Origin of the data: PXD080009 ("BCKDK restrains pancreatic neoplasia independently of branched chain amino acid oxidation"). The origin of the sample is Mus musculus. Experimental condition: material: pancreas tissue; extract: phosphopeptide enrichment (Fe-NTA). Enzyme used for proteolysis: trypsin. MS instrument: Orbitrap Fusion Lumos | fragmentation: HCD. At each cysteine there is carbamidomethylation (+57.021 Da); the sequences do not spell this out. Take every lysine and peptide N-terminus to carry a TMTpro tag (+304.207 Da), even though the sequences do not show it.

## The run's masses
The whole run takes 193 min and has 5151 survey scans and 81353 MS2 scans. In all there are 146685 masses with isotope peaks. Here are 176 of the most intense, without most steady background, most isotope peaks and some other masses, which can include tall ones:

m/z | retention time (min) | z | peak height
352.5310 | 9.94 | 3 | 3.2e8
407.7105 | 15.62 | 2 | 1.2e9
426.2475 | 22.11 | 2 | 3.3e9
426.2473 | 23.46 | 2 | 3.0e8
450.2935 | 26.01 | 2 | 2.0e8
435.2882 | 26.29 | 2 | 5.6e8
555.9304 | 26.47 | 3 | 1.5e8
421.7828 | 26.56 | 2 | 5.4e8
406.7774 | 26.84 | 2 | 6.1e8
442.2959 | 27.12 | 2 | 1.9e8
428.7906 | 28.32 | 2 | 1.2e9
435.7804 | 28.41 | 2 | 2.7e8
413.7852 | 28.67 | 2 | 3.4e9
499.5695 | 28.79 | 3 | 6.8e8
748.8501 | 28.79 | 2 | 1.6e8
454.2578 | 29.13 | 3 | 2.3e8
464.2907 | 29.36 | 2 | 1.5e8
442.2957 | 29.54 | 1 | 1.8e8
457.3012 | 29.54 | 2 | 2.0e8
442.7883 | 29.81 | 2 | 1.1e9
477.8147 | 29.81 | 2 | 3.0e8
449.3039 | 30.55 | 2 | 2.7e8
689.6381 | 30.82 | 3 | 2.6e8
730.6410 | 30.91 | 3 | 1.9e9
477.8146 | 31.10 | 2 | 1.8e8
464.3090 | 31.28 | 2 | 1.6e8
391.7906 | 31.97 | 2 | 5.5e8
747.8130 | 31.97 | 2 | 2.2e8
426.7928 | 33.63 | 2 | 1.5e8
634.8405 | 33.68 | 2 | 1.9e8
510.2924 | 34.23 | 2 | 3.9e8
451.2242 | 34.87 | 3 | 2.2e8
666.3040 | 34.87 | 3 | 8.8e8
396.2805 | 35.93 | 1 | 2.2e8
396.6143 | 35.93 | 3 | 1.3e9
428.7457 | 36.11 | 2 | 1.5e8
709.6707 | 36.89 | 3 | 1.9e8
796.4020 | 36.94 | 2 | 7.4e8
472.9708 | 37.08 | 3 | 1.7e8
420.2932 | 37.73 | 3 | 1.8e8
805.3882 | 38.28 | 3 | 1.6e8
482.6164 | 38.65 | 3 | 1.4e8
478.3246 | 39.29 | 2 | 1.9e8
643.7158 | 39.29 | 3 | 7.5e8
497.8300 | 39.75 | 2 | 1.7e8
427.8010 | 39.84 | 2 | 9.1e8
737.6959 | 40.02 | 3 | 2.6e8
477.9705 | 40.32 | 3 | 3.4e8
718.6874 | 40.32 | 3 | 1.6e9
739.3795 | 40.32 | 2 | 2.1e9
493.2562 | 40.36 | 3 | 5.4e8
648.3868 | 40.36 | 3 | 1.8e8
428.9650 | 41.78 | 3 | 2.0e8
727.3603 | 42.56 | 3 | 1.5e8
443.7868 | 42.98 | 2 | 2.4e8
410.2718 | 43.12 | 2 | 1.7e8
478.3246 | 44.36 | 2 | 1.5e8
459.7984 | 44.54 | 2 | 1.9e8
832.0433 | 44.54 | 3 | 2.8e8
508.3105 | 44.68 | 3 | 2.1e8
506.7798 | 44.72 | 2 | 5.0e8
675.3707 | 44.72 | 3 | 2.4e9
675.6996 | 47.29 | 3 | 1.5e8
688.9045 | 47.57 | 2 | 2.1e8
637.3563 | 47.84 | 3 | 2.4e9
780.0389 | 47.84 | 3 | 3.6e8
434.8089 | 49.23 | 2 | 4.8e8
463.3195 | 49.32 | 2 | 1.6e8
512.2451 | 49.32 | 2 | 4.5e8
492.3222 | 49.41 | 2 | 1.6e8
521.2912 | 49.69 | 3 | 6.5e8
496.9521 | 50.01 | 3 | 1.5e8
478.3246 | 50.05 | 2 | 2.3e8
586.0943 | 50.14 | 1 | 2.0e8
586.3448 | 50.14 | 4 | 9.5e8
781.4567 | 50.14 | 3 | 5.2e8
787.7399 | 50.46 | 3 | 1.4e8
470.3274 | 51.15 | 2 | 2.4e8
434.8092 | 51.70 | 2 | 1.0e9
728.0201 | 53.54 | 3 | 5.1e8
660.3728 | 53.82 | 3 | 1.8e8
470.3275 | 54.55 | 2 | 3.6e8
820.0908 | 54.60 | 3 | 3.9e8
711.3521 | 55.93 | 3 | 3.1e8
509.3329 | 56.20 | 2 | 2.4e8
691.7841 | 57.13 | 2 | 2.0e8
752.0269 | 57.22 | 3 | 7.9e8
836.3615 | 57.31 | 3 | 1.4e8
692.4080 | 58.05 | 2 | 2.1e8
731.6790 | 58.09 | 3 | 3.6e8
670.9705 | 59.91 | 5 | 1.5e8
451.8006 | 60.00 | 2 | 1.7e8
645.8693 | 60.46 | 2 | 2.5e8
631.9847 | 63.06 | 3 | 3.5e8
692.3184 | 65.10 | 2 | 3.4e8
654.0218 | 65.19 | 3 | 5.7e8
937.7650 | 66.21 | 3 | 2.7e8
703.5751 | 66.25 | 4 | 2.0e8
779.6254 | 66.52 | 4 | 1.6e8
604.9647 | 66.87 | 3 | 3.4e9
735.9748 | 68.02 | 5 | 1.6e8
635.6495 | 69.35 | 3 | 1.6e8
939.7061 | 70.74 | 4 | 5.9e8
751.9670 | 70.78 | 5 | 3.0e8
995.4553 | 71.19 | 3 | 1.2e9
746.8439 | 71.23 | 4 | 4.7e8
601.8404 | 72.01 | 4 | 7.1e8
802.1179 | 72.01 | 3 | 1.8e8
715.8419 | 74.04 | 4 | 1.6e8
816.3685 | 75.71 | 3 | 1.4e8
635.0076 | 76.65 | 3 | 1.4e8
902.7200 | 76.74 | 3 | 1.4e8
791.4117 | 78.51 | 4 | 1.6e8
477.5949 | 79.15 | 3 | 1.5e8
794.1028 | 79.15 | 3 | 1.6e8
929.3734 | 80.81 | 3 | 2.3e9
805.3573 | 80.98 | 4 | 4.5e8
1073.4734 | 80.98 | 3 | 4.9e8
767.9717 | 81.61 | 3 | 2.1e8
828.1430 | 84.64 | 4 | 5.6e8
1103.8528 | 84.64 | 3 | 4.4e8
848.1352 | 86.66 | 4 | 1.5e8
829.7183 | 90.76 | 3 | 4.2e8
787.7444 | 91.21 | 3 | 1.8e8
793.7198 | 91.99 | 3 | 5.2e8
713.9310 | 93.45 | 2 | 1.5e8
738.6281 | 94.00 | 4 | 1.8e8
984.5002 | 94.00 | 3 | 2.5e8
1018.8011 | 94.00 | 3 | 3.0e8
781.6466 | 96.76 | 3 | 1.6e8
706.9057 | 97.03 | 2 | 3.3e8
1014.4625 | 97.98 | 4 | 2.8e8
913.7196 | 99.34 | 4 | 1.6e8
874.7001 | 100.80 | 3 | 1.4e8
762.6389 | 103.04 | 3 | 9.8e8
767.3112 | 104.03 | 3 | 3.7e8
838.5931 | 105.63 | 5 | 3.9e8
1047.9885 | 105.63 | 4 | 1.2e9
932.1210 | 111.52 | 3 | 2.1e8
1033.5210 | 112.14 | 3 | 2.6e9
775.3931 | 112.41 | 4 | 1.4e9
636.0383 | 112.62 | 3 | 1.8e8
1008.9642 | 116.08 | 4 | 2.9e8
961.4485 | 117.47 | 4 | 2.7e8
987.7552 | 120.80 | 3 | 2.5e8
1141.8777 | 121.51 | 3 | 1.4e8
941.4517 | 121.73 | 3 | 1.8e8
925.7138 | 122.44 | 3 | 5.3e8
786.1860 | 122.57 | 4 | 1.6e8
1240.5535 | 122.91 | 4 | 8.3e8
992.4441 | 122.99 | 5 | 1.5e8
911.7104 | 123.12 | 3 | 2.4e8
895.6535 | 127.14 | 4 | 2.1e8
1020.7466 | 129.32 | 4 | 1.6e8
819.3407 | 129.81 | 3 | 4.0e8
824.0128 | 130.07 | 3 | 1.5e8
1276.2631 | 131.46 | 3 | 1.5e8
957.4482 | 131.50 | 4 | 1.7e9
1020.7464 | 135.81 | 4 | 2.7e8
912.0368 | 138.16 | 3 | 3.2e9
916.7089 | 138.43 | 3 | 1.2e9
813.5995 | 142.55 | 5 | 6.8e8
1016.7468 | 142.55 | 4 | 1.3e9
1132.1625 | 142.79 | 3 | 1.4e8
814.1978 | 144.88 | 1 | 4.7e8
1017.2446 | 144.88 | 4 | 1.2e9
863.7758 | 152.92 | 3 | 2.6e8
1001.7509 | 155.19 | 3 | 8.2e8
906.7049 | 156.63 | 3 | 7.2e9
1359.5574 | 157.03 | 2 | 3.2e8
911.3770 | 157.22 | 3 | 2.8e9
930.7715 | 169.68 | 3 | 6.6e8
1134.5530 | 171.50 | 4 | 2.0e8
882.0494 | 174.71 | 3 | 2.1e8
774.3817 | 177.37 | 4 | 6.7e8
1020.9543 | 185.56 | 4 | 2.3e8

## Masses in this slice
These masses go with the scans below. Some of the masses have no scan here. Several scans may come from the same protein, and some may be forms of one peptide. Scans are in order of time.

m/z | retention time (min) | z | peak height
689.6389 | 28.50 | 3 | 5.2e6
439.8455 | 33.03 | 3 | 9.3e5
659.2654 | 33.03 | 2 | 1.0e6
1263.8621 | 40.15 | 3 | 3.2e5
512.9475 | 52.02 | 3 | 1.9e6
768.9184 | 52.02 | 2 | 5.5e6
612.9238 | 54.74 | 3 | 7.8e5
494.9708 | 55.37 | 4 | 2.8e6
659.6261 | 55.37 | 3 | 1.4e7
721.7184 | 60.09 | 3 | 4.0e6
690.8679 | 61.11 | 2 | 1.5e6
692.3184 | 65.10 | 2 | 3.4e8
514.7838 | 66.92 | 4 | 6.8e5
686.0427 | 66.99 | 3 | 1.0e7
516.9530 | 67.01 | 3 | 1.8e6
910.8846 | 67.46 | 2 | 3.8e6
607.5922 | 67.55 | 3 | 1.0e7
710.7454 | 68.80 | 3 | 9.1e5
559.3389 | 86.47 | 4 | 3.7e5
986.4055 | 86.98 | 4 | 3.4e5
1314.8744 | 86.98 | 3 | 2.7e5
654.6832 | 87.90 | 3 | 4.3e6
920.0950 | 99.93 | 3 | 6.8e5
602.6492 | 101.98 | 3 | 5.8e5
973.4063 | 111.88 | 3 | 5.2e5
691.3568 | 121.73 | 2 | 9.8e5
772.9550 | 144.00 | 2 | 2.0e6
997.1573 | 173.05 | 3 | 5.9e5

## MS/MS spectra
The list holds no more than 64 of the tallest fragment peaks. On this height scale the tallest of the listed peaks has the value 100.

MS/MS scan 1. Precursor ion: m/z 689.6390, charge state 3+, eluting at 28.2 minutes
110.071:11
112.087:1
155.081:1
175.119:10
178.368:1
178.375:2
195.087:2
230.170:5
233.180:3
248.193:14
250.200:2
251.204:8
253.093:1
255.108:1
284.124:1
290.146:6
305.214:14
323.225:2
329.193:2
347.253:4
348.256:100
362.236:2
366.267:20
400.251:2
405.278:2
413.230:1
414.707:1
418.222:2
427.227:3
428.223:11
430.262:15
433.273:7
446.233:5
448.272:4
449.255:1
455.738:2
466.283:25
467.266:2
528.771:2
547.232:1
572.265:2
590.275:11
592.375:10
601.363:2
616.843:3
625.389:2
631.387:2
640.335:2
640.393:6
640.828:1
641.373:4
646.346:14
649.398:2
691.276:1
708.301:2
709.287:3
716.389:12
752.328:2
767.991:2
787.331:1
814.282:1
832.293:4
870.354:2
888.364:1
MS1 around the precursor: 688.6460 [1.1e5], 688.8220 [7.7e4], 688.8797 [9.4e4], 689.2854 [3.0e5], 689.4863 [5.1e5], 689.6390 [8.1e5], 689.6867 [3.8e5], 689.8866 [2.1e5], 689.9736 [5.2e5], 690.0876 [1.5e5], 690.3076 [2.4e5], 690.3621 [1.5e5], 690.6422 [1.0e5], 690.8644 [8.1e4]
Best match: not identified

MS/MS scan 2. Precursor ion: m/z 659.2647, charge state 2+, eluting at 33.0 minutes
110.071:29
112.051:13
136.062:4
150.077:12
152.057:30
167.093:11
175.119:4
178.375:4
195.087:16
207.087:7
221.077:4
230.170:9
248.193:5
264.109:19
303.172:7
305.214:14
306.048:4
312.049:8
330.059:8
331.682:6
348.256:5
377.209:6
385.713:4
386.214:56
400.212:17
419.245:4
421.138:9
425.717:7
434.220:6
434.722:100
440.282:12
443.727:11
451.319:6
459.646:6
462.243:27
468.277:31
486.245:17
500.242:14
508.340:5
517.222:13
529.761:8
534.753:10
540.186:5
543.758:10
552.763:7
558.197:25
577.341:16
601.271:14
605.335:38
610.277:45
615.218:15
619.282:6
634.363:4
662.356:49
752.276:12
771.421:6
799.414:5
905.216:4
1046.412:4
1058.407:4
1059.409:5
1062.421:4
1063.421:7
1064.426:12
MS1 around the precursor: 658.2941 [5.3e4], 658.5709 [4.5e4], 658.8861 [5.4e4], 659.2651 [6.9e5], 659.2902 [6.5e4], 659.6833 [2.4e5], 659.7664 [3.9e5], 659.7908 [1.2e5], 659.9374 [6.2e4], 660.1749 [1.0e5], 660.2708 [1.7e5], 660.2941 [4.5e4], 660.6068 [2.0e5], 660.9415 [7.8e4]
Best match: YHGHS(ph)MSD
Match confidence: 0.98
Source protein: Pyruvate dehydrogenase E1 component subunit alpha, somatic form, mitochondrial (Pdha1, P35486) (or a close relative)
Fragment ions: y2 = 221.077 | b1 = 468.277 | b2 = 605.335 | b3 = 662.356 | b4 = 799.414 | b4++ = 400.212 | y4-H3PO4 = 421.138 | y5-H3PO4 = 558.197 | y6-H3PO4 = 615.218 | y7-H3PO4 = 752.276 | b5-H3PO4++ = 434.722 | b6-H3PO4++ = 500.242 | b7-H3PO4++ = 543.758 | a1 = 440.282 | a2 = 577.341 | a3 = 634.363 | a4 = 771.421 | precursor-H3PO4++ = 610.277 | int(HG-CO) = 167.093 | int(HG) = 195.087 | Imm-H = 110.071 | cleaved tag = 305.214

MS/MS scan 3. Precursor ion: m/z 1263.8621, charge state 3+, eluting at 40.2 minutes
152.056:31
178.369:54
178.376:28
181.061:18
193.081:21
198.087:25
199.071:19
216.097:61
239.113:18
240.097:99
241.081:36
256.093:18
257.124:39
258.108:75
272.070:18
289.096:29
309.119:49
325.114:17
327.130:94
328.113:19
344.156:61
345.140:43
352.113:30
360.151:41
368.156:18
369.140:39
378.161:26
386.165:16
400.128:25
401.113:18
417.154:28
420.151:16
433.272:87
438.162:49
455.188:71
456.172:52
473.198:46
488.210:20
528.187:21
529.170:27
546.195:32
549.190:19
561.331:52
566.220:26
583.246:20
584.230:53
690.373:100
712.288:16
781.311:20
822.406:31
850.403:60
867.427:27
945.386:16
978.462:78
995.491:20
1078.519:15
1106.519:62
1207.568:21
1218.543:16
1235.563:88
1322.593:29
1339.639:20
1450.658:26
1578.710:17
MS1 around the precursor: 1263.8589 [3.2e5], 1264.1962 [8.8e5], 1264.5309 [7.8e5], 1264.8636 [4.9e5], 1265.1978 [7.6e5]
Best match: QQECQQESQQECQQESQQESQQESQQGSS
Match confidence: 0.90
Source protein: Protein S100-A16 (S100a16, Q9D708)
Fragment ions: y2 = 193.081 | y4 = 378.161 | b1 = 433.272 | b2 = 561.331 | b3 = 690.373 | b4 = 850.403 | b5 = 978.462 | b6 = 1106.519 | b7 = 1235.563 | b8 = 1322.593 | b9 = 1450.658 | b10 = 1578.710 | y4-H2O = 360.151 | y5-H2O = 488.210 | b7-NH3 = 1218.543 | a4 = 822.406 | a6 = 1078.519 | a7 = 1207.568 | int(QES-H2O) = 327.130 | int(SQQ) = 344.156 | int(QES) = 345.140 | int(QQE-H2O) = 368.156 | int(QQE) = 386.165 | int(CQQ) = 417.154 | int(QQES) = 473.198 | int(QECQ) = 546.195

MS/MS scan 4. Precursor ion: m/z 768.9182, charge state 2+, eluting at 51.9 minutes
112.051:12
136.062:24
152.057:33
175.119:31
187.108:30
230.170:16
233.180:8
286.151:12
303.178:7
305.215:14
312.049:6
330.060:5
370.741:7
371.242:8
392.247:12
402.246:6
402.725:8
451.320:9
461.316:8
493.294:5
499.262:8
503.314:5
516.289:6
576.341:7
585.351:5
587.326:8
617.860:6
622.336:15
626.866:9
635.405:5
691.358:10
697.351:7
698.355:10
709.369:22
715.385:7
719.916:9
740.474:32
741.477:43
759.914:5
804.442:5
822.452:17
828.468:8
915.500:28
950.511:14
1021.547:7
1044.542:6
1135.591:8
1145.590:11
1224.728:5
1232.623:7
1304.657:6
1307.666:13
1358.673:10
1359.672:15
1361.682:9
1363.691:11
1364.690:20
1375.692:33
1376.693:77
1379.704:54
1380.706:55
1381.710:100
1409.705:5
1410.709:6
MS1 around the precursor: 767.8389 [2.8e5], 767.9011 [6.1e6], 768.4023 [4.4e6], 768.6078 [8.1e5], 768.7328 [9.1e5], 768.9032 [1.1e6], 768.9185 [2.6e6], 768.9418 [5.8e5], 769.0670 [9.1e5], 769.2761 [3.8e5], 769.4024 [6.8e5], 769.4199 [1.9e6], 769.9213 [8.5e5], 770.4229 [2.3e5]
Best match: STESLQANVQR
Match confidence: 0.99
Source protein: Large ribosomal subunit protein eL13 (Rpl13, P47963)
Fragment ions: y1 = 175.119 | y2 = 303.178 | y3 = 402.246 | y4 = 516.289 | y5 = 587.326 | y6 = 715.385 | y7 = 828.468 | y8 = 915.500 | y9 = 1044.542 | y10 = 1145.590 | b1 = 392.247 | b2 = 493.294 | b3 = 622.336 | b4 = 709.369 | b5 = 822.452 | b6 = 950.511 | b7 = 1021.547 | b8 = 1135.591 | y2-NH3 = 286.151 | y4-NH3 = 499.262 | y6-NH3 = 698.355 | b4-H2O = 691.358 | b5-H2O = 804.442 | precursor-H2O++ = 759.914 | cleaved tag = 305.215

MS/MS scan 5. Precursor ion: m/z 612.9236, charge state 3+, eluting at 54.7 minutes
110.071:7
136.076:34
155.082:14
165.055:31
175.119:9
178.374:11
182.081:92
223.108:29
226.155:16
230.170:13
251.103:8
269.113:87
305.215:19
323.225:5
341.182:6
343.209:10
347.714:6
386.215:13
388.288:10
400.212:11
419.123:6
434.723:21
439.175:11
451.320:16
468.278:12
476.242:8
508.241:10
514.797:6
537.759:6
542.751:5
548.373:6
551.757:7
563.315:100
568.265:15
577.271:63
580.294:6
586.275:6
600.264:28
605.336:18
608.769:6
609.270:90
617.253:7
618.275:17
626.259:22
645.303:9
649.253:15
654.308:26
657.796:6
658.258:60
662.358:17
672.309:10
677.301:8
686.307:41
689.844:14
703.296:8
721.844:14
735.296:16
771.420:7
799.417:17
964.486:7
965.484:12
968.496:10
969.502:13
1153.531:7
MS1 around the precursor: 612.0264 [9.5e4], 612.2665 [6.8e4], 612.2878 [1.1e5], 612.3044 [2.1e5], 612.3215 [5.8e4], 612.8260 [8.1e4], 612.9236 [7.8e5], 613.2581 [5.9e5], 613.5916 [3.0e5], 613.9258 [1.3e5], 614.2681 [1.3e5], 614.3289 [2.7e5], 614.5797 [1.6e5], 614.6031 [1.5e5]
Against scan 2, this peptide measures about 519.23 Da heavier. Recurring here: that scan's b1, b2, b3, b4 and b4++.
Best match: YHGHS(ph)M(ox)SDPGVSY
Match confidence: 0.98
Source protein: Pyruvate dehydrogenase E1 component subunit alpha, somatic form, mitochondrial (Pdha1, P35486)
Fragment ions: y1 = 182.081 | y2 = 269.113 | b1 = 468.278 | b2 = 605.336 | b3 = 662.358 | b4 = 799.417 | b4++ = 400.212 | b8++ = 658.258 | b10++ = 735.296 | y2-H2O = 251.103 | b5-H3PO4++ = 434.723 | b6-H3PO4++ = 508.241 | b7-H3PO4++ = 551.757 | b8-H3PO4++ = 609.270 | b8-H2O++ = 649.253 | b9-H3PO4++ = 657.796 | b10-H3PO4++ = 686.307 | a4 = 771.420 | int(PG) = 155.082 | int(PGVS) = 341.182 | Imm-H = 110.071 | Imm-Y = 136.076 | cleaved tag = 305.215

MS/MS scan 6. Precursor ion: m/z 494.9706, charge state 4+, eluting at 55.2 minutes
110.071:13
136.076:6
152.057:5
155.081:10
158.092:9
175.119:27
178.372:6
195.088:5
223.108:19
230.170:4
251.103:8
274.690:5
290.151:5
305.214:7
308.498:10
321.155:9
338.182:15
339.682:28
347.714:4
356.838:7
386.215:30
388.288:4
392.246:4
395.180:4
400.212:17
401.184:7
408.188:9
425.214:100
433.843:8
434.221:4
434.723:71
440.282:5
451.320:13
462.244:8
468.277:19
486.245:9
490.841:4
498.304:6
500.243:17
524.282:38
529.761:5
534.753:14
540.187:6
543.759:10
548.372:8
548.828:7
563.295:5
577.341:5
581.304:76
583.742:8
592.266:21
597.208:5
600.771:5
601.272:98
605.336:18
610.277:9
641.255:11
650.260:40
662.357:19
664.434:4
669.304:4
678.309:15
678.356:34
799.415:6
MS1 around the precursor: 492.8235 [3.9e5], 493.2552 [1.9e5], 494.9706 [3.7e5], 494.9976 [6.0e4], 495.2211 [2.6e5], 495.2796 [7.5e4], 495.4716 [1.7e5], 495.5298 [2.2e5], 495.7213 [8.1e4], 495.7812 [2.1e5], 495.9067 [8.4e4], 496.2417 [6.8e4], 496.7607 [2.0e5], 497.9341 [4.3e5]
Compared with scan 2, the neutral mass is about 659.34 Da heavier. The peaks in common include scan 2's b1, b2, b3, b4 and b4++.
Best match: YHGHS(ph)MSDPGVSYR
Match confidence: 0.98
Source protein: Pyruvate dehydrogenase E1 component subunit alpha, somatic form, mitochondrial (Pdha1, P35486)
Fragment ions: y1 = 175.119 | y2 = 338.182 | y3 = 425.214 | y4 = 524.282 | y5 = 581.304 | y6 = 678.356 | y6++ = 339.682 | b1 = 468.277 | b2 = 605.336 | b3 = 662.357 | b4 = 799.415 | b4++ = 400.212 | b8++ = 650.260 | b8+++ = 433.843 | y1-NH3 = 158.092 | y2-NH3 = 321.155 | y3-NH3 = 408.188 | y5-H2O = 563.295 | b5-H3PO4++ = 434.723 | b6-H3PO4++ = 500.243 | b7-H3PO4++ = 543.759 | b7-H2O++ = 583.742 | b8-H3PO4++ = 601.272 | b8-H2O++ = 641.255 | b10-H3PO4++ = 678.309 | a1 = 440.282 | a2 = 577.341 | int(PG) = 155.081 | int(HG) = 195.088 | int(SY-CO) = 223.108 | int(SY) = 251.103 | Imm-H = 110.071 | Imm-Y = 136.076 | cleaved tag = 305.214

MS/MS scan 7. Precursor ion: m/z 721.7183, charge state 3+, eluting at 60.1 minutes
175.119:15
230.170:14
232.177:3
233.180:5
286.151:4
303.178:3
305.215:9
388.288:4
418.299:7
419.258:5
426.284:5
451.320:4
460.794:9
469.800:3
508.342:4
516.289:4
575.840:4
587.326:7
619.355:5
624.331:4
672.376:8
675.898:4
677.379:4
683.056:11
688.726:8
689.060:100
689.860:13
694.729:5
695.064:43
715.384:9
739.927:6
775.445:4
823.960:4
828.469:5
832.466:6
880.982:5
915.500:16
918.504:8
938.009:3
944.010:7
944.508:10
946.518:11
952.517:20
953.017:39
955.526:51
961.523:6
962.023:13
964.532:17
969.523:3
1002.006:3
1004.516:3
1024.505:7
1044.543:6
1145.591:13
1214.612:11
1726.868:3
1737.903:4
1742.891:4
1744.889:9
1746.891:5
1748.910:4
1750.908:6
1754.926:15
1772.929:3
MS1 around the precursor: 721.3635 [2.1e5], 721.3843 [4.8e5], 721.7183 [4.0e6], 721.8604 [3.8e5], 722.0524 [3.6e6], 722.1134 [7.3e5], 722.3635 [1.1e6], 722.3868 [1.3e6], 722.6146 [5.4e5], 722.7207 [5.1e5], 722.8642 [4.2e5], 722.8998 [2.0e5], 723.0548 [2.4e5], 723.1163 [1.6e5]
Compared with scan 4, this peptide measures about 626.31 Da heavier. Shared peaks include that scan's y2, y4, y5, y6, y7, y8, y9 and y10.
Best match: NKS(ph)TESLQANVQR
Match confidence: 0.98
Source protein: Large ribosomal subunit protein eL13 (Rpl13, P47963)
Fragment ions: y1 = 175.119 | y2 = 303.178 | y4 = 516.289 | y5 = 587.326 | y6 = 715.384 | y7 = 828.469 | y8 = 915.500 | y9 = 1044.543 | y10 = 1145.591 | y12 = 1744.889 | b1 = 419.258 | b2++ = 426.284 | y2-NH3 = 286.151 | y11-H3PO4 = 1214.612 | y12-H2O = 1726.868 | y12-H3PO4++ = 823.960 | b3-H3PO4++ = 460.794 | b5-H3PO4++ = 575.840 | b6-H3PO4++ = 619.355 | b7-H3PO4++ = 675.898 | b8-H3PO4++ = 739.927 | b9-H3PO4++ = 775.445 | b10-H3PO4++ = 832.466 | precursor-H3PO4+++ = 689.060 | cleaved tag = 305.215

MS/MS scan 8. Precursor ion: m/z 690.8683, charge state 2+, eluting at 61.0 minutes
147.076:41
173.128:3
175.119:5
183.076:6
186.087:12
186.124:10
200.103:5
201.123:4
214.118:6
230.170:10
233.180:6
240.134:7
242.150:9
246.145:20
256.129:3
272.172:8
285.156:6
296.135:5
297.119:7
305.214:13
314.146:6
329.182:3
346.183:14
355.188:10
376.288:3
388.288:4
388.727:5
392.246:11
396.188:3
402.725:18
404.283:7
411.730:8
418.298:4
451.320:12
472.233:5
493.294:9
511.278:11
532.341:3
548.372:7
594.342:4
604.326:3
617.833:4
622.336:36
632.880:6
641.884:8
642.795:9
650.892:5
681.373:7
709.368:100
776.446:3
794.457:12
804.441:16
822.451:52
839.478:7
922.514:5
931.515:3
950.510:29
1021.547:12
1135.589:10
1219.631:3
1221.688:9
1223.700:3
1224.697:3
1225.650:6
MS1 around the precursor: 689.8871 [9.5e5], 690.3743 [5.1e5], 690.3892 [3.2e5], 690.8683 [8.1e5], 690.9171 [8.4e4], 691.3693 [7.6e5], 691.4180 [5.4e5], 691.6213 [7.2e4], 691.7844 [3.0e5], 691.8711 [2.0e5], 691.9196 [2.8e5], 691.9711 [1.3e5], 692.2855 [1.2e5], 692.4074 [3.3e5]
Compared with scan 4, the neutral mass is about 156.10 Da lighter. Recurring here: that scan's b1, b2, b3, b4, b5, b6, b7 and b8. Shifted by that mass: that scan's y2 to 147.076 (y1 here), y3 to 246.145 (y2 here).
Best match: STESLQANVQ
Match confidence: 0.99
Source protein: Large ribosomal subunit protein eL13 (Rpl13, P47963)
Fragment ions: y1 = 147.076 | y2 = 246.145 | b1 = 392.246 | b2 = 493.294 | b3 = 622.336 | b4 = 709.368 | b5 = 822.451 | b6 = 950.510 | b7 = 1021.547 | b8 = 1135.589 | b3-H2O = 604.326 | b5-H2O = 804.441 | a3 = 594.342 | a4 = 681.373 | a5 = 794.457 | a6 = 922.514 | int(SL-CO) = 173.128 | int(AN) = 186.087 | int(NV-CO) = 186.124 | int(QA) = 200.103 | int(SL) = 201.123 | int(NV) = 214.118 | int(LQ) = 242.150 | int(ANV) = 285.156 | int(QAN) = 314.146 | int(SLQ) = 329.182 | cleaved tag = 305.214

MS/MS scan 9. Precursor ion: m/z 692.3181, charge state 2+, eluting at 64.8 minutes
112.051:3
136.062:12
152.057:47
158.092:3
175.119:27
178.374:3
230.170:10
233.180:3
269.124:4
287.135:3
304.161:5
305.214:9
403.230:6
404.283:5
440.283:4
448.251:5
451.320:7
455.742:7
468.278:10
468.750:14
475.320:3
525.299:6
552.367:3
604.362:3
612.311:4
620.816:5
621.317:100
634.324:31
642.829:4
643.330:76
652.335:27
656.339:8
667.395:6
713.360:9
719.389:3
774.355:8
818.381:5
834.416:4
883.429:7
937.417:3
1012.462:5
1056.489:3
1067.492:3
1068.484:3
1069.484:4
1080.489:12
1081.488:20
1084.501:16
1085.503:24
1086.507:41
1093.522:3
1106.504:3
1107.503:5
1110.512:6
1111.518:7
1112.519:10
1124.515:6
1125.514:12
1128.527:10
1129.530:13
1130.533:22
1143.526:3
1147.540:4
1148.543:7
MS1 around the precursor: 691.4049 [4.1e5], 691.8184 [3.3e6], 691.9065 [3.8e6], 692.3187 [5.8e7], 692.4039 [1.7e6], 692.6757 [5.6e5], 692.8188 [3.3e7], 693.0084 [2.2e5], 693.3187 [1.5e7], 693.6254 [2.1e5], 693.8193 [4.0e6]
Best match: YGMGTS(ph)VER
Match confidence: 0.70
Other contenders: YGMGT(ph)SVER, probability 0.25
Positional isomers that this scan does not fully resolve.
Source protein: Pyruvate dehydrogenase E1 component subunit alpha, somatic form, mitochondrial (Pdha1, P35486)
Fragment ions, taking the likeliest candidate: y1 = 175.119 | y2 = 304.161 | y3 = 403.230 | b1 = 468.278 | b2 = 525.299 | b3 = 656.339 | b4 = 713.360 | y1-NH3 = 158.092 | y2-NH3 = 287.135 | y8-H3PO4 = 818.381 | b6-H3PO4 = 883.429 | a1 = 440.283 | precursor-H3PO4++ = 643.330 | cleaved tag = 305.214

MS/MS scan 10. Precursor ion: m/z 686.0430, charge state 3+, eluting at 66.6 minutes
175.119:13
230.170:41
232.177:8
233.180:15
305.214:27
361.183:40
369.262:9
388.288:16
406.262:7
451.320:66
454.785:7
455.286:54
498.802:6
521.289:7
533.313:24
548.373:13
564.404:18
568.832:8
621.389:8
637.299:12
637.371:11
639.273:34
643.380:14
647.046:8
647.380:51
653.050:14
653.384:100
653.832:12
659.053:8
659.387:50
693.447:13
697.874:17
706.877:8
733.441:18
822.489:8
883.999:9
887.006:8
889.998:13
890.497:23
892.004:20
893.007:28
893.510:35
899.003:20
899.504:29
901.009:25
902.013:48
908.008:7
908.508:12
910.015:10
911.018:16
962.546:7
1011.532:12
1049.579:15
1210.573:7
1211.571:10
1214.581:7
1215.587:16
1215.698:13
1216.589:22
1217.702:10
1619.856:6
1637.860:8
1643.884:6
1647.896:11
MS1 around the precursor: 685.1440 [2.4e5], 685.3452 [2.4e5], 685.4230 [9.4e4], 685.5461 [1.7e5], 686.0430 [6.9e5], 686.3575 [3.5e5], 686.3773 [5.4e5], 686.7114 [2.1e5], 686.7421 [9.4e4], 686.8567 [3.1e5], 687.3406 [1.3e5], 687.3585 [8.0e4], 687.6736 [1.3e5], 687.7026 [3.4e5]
Best match: KGDSS(ph)AEELK
Match confidence: 0.98
Source protein: Large ribosomal subunit protein eL13 (Rpl13, P47963)
Fragment ions: y1 = 451.320 | y2 = 564.404 | y3 = 693.447 | y4 = 822.489 | b1++ = 369.262 | b3++ = 455.286 | b4++ = 498.802 | y6-H3PO4 = 962.546 | y7-H3PO4 = 1049.579 | b5-H3PO4++ = 533.313 | b6-H3PO4++ = 568.832 | b8-H3PO4++ = 697.874 | precursor-H3PO4+++ = 653.384 | cleaved tag = 305.214

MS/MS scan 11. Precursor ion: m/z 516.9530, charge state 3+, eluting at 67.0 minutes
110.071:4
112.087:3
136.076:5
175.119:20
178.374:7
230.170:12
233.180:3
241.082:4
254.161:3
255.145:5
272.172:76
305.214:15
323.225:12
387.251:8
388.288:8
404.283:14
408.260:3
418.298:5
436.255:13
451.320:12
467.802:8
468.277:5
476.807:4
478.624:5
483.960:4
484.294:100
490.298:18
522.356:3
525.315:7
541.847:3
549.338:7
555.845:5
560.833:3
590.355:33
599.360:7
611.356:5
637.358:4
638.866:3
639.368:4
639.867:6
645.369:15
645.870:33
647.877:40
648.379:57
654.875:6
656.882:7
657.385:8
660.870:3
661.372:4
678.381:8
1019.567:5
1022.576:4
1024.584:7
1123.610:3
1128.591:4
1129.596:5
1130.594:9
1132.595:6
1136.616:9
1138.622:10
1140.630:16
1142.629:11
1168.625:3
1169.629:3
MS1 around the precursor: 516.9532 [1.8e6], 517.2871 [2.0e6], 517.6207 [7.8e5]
Best match: MLEKS(ph)PR
Match confidence: 0.90
Source protein: Pyridoxal-dependent decarboxylase domain-containing protein 1 (Pdxdc1, Q99K01)
Fragment ions: y1 = 175.119 | y2 = 272.172 | b1 = 436.255 | b2 = 549.338 | b3 = 678.381 | b4++ = 555.845 | y2-H2O = 254.161 | y2-NH3 = 255.145 | y4-H3PO4++ = 387.251 | b5-H3PO4++ = 590.355 | a1 = 408.260 | precursor-H3PO4+++ = 484.294 | Imm-R-NH3 = 112.087 | cleaved tag = 305.214

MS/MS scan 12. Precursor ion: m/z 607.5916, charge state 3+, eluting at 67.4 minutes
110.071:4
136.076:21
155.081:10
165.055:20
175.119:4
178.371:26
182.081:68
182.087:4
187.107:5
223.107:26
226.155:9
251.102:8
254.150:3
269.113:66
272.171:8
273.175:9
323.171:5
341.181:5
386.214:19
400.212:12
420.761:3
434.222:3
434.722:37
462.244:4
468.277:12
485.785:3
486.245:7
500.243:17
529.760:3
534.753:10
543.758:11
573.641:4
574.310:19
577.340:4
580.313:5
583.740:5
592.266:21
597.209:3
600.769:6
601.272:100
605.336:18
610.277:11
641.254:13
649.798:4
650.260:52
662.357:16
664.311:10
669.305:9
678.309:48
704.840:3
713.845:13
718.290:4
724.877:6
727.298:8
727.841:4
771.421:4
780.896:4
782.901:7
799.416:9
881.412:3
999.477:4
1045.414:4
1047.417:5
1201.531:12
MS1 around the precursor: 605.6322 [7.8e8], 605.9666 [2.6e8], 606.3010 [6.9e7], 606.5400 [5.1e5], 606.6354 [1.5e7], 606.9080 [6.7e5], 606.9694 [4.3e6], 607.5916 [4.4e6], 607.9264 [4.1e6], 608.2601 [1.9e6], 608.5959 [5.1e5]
Against scan 5, this peptide measures about 16.00 Da lighter. The peaks in common include scan 5's b1, b2, b3, b4, b4++, y1 and y2. Shifted by that mass, divided by the ion's charge: that scan's b8++ to 650.260, b10++ to 727.298.
Best match: YHGHS(ph)MSDPGVSY
Match confidence: 0.99
Source protein: Pyruvate dehydrogenase E1 component subunit alpha, somatic form, mitochondrial (Pdha1, P35486)
Fragment ions: y1 = 182.081 | y2 = 269.113 | b1 = 468.277 | b2 = 605.336 | b3 = 662.357 | b4 = 799.416 | b4++ = 400.212 | b8++ = 650.260 | b10++ = 727.298 | y2-H2O = 251.102 | b5-H3PO4++ = 434.722 | b6-H3PO4 = 999.477 | b6-H3PO4++ = 500.243 | b7-H3PO4++ = 543.758 | b7-H2O++ = 583.740 | b8-H3PO4 = 1201.531 | b8-H3PO4++ = 601.272 | b8-H2O++ = 641.254 | b9-H3PO4++ = 649.798 | b10-H3PO4++ = 678.309 | b10-H2O++ = 718.290 | b11-H3PO4++ = 727.841 | a2 = 577.340 | a4 = 771.421 | int(PG) = 155.081 | int(VS) = 187.107 | int(PGV) = 254.150 | int(PGVS) = 341.181 | Imm-H = 110.071 | Imm-Y = 136.076

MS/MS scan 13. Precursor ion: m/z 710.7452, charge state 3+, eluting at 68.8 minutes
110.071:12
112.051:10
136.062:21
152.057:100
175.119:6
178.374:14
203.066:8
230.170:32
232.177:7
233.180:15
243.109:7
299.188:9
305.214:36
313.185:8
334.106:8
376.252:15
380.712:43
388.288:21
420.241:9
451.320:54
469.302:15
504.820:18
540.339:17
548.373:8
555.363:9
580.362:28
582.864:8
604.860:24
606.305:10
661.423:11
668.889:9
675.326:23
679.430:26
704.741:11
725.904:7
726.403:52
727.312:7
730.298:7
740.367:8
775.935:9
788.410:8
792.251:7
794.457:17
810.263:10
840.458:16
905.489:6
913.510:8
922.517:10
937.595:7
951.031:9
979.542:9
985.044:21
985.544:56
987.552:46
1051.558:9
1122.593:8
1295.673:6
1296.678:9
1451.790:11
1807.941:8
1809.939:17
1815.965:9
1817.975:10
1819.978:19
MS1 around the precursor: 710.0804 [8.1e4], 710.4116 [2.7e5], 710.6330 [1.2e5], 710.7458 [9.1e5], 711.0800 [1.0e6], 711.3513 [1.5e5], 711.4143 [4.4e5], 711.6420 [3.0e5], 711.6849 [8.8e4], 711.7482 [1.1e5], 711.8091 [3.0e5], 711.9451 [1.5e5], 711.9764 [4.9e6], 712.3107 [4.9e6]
Best match: AKEAAEQDVEK
Match confidence: 0.99
Source protein: Large ribosomal subunit protein eL13 (Rpl13, P47963)
Fragment ions: y1 = 451.320 | y2 = 580.362 | y3 = 679.430 | y4 = 794.457 | y5 = 922.517 | y6 = 1051.558 | y7 = 1122.593 | b1 = 376.252 | b3 = 937.595 | b3++ = 469.302 | b4++ = 504.820 | b5++ = 540.339 | b6++ = 604.860 | b7++ = 668.889 | b8 = 1451.790 | b8++ = 726.403 | b9++ = 775.935 | b10++ = 840.458 | y3-H2O = 661.423 | y5-NH3 = 905.489 | precursor-H2O+++ = 704.741 | cleaved tag = 305.214

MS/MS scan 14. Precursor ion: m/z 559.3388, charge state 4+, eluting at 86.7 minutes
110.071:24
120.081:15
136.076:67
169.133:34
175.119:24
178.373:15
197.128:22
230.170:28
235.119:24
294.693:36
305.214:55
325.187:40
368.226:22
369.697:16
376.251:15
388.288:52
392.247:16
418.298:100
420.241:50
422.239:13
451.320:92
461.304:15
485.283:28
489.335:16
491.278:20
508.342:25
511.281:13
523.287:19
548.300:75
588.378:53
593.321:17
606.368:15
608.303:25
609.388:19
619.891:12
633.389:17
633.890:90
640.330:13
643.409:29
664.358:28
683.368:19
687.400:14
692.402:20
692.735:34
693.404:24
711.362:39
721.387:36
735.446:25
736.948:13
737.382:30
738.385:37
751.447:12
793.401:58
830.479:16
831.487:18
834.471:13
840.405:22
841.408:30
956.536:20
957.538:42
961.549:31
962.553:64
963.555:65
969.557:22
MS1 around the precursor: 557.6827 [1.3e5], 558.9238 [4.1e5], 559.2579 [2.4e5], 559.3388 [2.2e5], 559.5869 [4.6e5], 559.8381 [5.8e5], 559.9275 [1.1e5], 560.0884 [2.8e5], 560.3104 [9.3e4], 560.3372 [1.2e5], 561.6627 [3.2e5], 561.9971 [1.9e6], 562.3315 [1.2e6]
Best match: NGMILKPHFHK
Match confidence: 0.90
Source protein: Large ribosomal subunit protein eL13 (Rpl13, P47963)
Fragment ions: y1 = 451.320 | y2 = 588.378 | y2++ = 294.693 | y3 = 735.446 | y3++ = 368.226 | y5 = 969.557 | y5++ = 485.283 | Imm-H = 110.071 | Imm-F = 120.081 | cleaved tag = 305.214

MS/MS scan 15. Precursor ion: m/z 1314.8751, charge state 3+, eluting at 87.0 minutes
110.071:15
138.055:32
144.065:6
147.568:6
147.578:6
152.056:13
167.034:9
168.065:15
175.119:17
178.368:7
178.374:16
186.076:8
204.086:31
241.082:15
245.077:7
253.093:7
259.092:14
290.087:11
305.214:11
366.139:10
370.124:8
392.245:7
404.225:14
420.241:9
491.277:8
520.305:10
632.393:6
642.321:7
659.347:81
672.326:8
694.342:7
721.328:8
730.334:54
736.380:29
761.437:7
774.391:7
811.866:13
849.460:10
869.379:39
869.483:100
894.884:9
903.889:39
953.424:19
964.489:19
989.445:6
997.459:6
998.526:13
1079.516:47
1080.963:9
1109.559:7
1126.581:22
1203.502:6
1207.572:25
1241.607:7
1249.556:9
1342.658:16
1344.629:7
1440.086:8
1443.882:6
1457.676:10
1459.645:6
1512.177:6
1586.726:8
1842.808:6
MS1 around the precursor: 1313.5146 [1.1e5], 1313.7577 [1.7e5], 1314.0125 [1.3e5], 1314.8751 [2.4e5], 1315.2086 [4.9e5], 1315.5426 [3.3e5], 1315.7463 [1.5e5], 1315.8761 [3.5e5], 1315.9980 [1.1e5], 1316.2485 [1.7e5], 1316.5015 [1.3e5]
Best match: SQSELDDQHDYDS(ph)VAS(ph)DEDTDQEPLPSAGATR
Match confidence: 0.99
Source protein: ARF GTPase-activating protein GIT1 (Git1, Q68FF6)
Fragment ions: y1 = 175.119 | y4 = 404.225 | y7 = 659.347 | y9 = 869.483 | y10 = 998.526 | y11 = 1126.581 | y12 = 1241.607 | y13 = 1342.658 | y14 = 1457.676 | y15 = 1586.726 | b1 = 392.245 | b2 = 520.305 | b4 = 736.380 | b5 = 849.460 | b6 = 964.489 | b7 = 1079.516 | b8 = 1207.572 | b9 = 1344.629 | b10++ = 730.334 | b11++ = 811.866 | b12++ = 869.379 | y7-NH3 = 642.321 | y11-NH3 = 1109.559 | b10-H2O++ = 721.328 | b13-H3PO4++ = 903.889 | b14-H3PO4++ = 953.424 | int(DE) = 245.077 | int(HD) = 253.093 | Imm-H = 110.071 | cleaved tag = 305.214

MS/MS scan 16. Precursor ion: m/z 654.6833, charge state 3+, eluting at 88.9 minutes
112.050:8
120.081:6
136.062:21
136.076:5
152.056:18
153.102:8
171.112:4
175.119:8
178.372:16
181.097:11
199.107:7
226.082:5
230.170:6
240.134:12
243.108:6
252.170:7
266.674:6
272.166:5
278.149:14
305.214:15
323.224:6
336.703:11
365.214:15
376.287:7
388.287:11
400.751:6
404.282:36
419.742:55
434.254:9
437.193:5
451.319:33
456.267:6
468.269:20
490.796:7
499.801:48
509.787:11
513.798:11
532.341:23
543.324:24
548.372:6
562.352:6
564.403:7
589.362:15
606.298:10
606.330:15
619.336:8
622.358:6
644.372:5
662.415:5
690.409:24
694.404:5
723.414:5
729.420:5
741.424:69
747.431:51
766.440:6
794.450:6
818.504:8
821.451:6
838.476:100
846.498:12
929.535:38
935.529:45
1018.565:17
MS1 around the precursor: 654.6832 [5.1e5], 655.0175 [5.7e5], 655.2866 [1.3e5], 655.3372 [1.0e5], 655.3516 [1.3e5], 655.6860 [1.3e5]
Best match: VQGTGVT(ph)PPPTPLGTR
Match confidence: 0.99
Source protein: Pyridoxal-dependent decarboxylase domain-containing protein 1 (Pdxdc1, Q99K01)
Fragment ions: y1 = 175.119 | y5 = 543.324 | y5++ = 272.166 | y6 = 644.372 | y7 = 741.424 | y8 = 838.476 | y8++ = 419.742 | y9 = 935.529 | y9++ = 468.269 | b1 = 404.282 | b2 = 532.341 | b3 = 589.362 | b4 = 690.409 | b5 = 747.431 | b6 = 846.498 | y7-H2O = 723.414 | y8-NH3 = 821.451 | y10-H3PO4 = 1018.565 | y10-H3PO4++ = 509.787 | b5-H2O = 729.420 | b7-H3PO4 = 929.535 | a1 = 376.287 | a4 = 662.415 | a6 = 818.504 | int(LG) = 171.112 | int(PT-H2O) = 181.097 | int(PT) = 199.107 | cleaved tag = 305.214

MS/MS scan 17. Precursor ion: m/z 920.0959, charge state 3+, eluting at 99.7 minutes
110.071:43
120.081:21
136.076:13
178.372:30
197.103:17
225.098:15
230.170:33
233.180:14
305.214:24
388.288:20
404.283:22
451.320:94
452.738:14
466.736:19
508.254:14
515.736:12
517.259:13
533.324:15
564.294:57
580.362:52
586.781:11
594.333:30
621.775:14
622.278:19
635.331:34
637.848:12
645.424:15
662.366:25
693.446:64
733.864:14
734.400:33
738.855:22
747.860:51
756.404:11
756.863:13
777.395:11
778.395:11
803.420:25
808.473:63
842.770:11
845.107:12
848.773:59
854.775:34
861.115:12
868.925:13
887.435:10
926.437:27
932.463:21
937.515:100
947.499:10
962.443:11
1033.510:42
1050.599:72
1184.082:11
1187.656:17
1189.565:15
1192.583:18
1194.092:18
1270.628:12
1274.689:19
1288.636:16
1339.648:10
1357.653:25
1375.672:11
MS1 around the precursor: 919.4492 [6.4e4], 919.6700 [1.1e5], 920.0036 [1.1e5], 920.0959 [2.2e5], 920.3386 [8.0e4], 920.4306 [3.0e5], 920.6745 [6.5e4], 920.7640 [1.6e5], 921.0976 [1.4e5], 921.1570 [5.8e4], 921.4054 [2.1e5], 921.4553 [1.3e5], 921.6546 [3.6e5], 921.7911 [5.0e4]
Best match: GSDAVS(ph)ETSS(ph)VSHIEDLEK
Match confidence: 0.60
Other contenders: GSDAVS(ph)ETS(ph)SVSHIEDLEK, probability 0.30
Positional isomers that this scan does not fully resolve.
Source protein: Pyridoxal-dependent decarboxylase domain-containing protein 1 (Pdxdc1, Q99K01)
Fragment ions, taking the likeliest candidate: y1 = 451.320 | y2 = 580.362 | y3 = 693.446 | y4 = 808.473 | y5 = 937.515 | y6 = 1050.599 | y7 = 1187.656 | y7++ = 594.333 | y8 = 1274.689 | y8++ = 637.848 | b3 = 564.294 | b4 = 635.331 | b5 = 734.400 | b6-H3PO4 = 803.420 | b7-H3PO4 = 932.463 | b8-H3PO4 = 1033.510 | precursor-H3PO4+++ = 887.435 | int(SH-CO) = 197.103 | int(SH) = 225.098 | Imm-H = 110.071 | cleaved tag = 305.214

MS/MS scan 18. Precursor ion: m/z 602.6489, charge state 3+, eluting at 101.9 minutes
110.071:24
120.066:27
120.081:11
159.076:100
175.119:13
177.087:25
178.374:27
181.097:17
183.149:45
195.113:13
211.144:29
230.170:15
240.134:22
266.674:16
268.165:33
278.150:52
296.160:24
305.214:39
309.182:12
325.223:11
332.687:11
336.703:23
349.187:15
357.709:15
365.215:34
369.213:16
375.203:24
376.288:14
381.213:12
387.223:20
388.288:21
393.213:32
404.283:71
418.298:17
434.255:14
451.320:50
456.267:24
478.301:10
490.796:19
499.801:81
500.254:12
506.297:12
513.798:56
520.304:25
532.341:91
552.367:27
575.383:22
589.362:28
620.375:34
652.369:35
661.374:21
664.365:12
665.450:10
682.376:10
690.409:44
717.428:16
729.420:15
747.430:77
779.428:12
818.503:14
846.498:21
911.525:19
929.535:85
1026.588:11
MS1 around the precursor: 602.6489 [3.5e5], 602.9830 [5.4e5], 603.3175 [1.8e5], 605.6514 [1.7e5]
Against scan 16, the neutral mass is about 156.10 Da lighter. The peaks in common include that scan's b1, b2, b3, b4, b5 and b6. Shifted by that mass: that scan's y5 to 387.223 (y4 here), y8 to 682.376 (y7 here), y9 to 779.428 (y8 here).
Best match: VQGTGVT(ph)PPPTPLGT
Match confidence: 0.99
Source protein: Pyridoxal-dependent decarboxylase domain-containing protein 1 (Pdxdc1, Q99K01)
Fragment ions: y1 = 120.066 | y2 = 177.087 | y4 = 387.223 | y7 = 682.376 | y8 = 779.428 | b1 = 404.283 | b2 = 532.341 | b3 = 589.362 | b4 = 690.409 | b5 = 747.430 | b6 = 846.498 | y2-H2O = 159.076 | y4-H2O = 369.213 | y7-H2O = 664.365 | b5-H2O = 729.420 | b7-H3PO4 = 929.535 | b8-H3PO4 = 1026.588 | a1 = 376.288 | a6 = 818.503 | int(PLG) = 268.165 | int(PPT-H2O) = 278.150 | int(PPT) = 296.160 | int(PPPT) = 393.213 | int(PPTPL) = 506.297 | cleaved tag = 305.214

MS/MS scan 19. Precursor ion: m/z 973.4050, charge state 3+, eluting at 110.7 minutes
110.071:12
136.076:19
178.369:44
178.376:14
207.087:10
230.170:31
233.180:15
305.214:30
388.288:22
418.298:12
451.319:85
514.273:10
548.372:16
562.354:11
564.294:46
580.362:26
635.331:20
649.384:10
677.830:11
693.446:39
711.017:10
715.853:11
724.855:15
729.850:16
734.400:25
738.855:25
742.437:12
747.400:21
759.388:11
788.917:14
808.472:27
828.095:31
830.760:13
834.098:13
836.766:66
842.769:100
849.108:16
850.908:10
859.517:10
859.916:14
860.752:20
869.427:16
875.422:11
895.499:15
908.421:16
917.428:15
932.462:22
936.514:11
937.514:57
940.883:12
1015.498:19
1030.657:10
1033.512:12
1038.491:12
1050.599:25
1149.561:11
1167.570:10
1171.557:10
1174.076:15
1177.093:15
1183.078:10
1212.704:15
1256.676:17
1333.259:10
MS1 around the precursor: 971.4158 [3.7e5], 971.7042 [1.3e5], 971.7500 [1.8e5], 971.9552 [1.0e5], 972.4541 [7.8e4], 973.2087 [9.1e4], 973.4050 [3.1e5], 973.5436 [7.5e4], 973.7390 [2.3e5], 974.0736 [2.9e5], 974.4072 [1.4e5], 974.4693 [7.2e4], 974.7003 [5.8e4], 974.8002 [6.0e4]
Best match: GSDAVS(ph)ETS(ph)S(ph)VS(ph)HIEDLEK
Match confidence: 0.80
Other contenders: GSDAVSET(ph)S(ph)S(ph)VS(ph)HIEDLEK, probability 0.10; GSDAVS(ph)ET(ph)S(ph)SVS(ph)HIEDLEK, probability 0.05
Positional isomers that this scan does not fully resolve.
Source protein: Pyridoxal-dependent decarboxylase domain-containing protein 1 (Pdxdc1, Q99K01)
Fragment ions, taking the likeliest candidate: y1 = 451.319 | y2 = 580.362 | y3 = 693.446 | y4 = 808.472 | y5 = 937.514 | y6 = 1050.599 | y8++ = 677.830 | b3 = 564.294 | b4 = 635.331 | b5 = 734.400 | y2-H2O = 562.354 | y8-H3PO4 = 1256.676 | b7-H3PO4 = 932.462 | b8-H3PO4 = 1033.512 | Imm-H = 110.071 | cleaved tag = 305.214

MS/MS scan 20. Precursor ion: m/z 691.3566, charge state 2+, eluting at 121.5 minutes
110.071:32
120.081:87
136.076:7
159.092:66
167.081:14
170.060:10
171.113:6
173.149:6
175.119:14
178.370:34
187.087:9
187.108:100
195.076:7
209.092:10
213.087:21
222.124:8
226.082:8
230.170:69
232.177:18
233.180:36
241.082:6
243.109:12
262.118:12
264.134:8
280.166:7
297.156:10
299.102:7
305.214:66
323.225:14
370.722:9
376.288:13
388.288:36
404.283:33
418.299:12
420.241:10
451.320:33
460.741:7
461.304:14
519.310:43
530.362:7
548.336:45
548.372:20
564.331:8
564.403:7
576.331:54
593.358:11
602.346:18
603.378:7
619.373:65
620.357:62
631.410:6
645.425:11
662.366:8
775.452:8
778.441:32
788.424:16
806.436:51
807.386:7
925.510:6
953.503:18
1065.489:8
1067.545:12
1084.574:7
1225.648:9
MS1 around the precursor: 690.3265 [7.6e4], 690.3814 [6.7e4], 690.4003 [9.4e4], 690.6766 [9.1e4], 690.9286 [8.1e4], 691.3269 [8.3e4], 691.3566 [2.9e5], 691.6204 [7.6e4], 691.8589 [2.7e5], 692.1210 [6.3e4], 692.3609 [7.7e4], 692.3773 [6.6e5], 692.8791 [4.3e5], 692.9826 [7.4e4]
Best match: VDTWFNQPA
Match confidence: 0.99
Source protein: Large ribosomal subunit protein eL13 (Rpl13, P47963)
Fragment ions: y2 = 187.108 | b1 = 404.283 | b2 = 519.310 | b3 = 620.357 | b4 = 806.436 | b5 = 953.503 | b6 = 1067.545 | y3-H2O = 297.156 | b3-H2O = 602.346 | b4-H2O = 788.424 | a1 = 376.288 | a4 = 778.441 | a5 = 925.510 | Imm-F = 120.081 | Imm-W = 159.092 | cleaved tag = 305.214

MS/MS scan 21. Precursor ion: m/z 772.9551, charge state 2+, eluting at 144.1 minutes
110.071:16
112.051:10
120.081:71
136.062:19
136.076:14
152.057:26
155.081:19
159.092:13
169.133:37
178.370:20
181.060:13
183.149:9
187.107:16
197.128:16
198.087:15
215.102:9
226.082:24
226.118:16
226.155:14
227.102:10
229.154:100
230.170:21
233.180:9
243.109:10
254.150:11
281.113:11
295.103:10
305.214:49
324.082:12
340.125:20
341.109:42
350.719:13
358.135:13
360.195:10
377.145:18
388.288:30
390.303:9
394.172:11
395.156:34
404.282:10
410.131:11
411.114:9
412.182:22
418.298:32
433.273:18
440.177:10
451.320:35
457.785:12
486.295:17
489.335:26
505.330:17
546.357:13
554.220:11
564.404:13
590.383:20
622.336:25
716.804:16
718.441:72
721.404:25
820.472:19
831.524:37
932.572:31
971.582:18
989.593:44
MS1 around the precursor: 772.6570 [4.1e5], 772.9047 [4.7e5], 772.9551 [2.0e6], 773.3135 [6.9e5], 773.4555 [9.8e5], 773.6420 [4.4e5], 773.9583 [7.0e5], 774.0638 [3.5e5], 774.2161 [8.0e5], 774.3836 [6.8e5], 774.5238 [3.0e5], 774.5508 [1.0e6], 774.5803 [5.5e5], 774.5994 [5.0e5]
Best match: LATQLTGPVMPI
Match confidence: 0.99
Source protein: Large ribosomal subunit protein eL13 (Rpl13, P47963)
Fragment ions: y2 = 229.154 | y3 = 360.195 | b1 = 418.298 | b2 = 489.335 | b3 = 590.383 | b4 = 718.441 | b5 = 831.524 | b6 = 932.572 | b7 = 989.593 | b7-H2O = 971.582 | a1 = 390.303 | int(GPV) = 254.150 | cleaved tag = 305.214

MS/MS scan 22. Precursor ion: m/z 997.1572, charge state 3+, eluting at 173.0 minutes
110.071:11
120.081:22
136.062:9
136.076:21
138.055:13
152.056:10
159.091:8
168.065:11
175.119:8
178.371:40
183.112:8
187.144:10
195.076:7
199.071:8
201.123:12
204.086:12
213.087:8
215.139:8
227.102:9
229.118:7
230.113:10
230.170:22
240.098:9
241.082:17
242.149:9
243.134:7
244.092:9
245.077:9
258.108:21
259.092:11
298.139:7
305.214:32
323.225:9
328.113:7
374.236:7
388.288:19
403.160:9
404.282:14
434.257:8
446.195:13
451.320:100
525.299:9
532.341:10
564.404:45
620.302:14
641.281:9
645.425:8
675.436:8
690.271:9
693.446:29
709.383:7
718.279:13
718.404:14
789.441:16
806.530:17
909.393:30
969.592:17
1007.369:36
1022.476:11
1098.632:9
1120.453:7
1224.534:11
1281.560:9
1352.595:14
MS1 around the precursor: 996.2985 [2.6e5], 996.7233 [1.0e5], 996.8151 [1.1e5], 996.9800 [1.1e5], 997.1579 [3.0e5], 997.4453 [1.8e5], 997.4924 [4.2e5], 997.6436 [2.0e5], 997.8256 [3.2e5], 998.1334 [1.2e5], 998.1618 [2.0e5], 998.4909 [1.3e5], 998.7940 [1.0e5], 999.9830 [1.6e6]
Best match: S(ph)MDSSDLSDGAVTLQEYLELK
Match confidence: 0.99
Source protein: ARF GTPase-activating protein GIT1 (Git1, Q68FF6)
Fragment ions: y1 = 451.320 | y2 = 564.404 | y3 = 693.446 | y4 = 806.530 | y5 = 969.592 | y6 = 1098.632 | b3 = 718.279 | b6 = 1007.369 | b7 = 1120.453 | y3-H2O = 675.436 | b3-H3PO4 = 620.302 | b6-H3PO4 = 909.393 | b7-H3PO4 = 1022.476 | b9-H3PO4 = 1224.534 | b10-H3PO4 = 1281.560 | b11-H3PO4 = 1352.595 | int(LS-H2O) = 183.112 | int(TL-CO) = 187.144 | int(LS) = 201.123 | int(TL) = 215.139 | int(DL) = 229.118 | int(QE-CO) = 230.113 | int(QE-H2O) = 240.098 | int(LQ) = 242.149 | int(LE) = 243.134 | int(DGA) = 244.092 | int(QE) = 258.108 | Imm-Y = 136.076 | cleaved tag = 305.214

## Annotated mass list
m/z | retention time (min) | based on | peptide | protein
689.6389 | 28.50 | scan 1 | unassigned | -
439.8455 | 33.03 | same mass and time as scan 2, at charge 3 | YHGHS(ph)MSD | Pdha1 (or a close relative)
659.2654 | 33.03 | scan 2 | YHGHS(ph)MSD | Pdha1 (or a close relative)
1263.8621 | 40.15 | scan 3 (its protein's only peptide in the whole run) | QQECQQESQQECQQESQQESQQESQQGSS | S100a16 (rests on one peptide)
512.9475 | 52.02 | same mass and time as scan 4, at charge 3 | STESLQANVQR | Rpl13
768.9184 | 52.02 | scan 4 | STESLQANVQR | Rpl13
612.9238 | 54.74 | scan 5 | YHGHS(ph)M(ox)SDPGVSY | Pdha1
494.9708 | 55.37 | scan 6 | YHGHS(ph)MSDPGVSYR | Pdha1
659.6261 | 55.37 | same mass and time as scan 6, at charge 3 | YHGHS(ph)MSDPGVSYR | Pdha1
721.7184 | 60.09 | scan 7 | NKS(ph)TESLQANVQR | Rpl13
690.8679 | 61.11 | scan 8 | STESLQANVQ | Rpl13
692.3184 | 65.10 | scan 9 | YGMGTS(ph)VER (site uncertain) | Pdha1
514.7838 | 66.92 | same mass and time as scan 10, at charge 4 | KGDSS(ph)AEELK | Rpl13
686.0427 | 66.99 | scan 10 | KGDSS(ph)AEELK | Rpl13
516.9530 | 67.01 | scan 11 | MLEKS(ph)PR | Pdxdc1
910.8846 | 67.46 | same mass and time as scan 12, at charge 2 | YHGHS(ph)MSDPGVSY | Pdha1
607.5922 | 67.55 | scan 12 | YHGHS(ph)MSDPGVSY | Pdha1
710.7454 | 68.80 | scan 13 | AKEAAEQDVEK | Rpl13
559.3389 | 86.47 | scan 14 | NGMILKPHFHK | Rpl13
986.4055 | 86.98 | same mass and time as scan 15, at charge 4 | SQSELDDQHDYDS(ph)VAS(ph)DEDTDQEPLPSAGATR | Git1
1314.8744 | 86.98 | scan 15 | SQSELDDQHDYDS(ph)VAS(ph)DEDTDQEPLPSAGATR | Git1
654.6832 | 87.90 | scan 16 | VQGTGVT(ph)PPPTPLGTR | Pdxdc1
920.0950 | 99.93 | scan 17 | GSDAVS(ph)ETSS(ph)VSHIEDLEK (site uncertain) | Pdxdc1
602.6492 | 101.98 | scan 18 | VQGTGVT(ph)PPPTPLGT | Pdxdc1
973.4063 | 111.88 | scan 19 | GSDAVS(ph)ETS(ph)S(ph)VS(ph)HIEDLEK (site uncertain) | Pdxdc1
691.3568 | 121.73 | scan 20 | VDTWFNQPA | Rpl13
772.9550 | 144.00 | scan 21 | LATQLTGPVMPI | Rpl13
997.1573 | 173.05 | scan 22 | S(ph)MDSSDLSDGAVTLQEYLELK | Git1

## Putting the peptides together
- Scans 2, 5, 6, 9 and 12: 4 peptides of Pyruvate dehydrogenase E1 component subunit alpha, somatic form, mitochondrial (Pdha1, P35486). These scans cover residues 227-235 and 289-302 of its 390 residues. 1 of the peptides could also come from a close relative.
- Scans 4, 7, 8, 10, 13, 14, 20 and 21: 8 peptides of Large ribosomal subunit protein eL13 (Rpl13, P47963). These scans cover residues 6-16, 22-30, 104-116, 136-157 and 199-209 of its 211 residues.
- Scans 11, 16, 17, 18 and 19: 4 peptides of Pyridoxal-dependent decarboxylase domain-containing protein 1 (Pdxdc1, Q99K01). These scans cover residues 26-32, 681-696 and 713-731 of its 787 residues.
- Scans 15 and 22: 2 peptides of ARF GTPase-activating protein GIT1 (Git1, Q68FF6). These scans cover residues 382-413 and 419-439 of its 770 residues.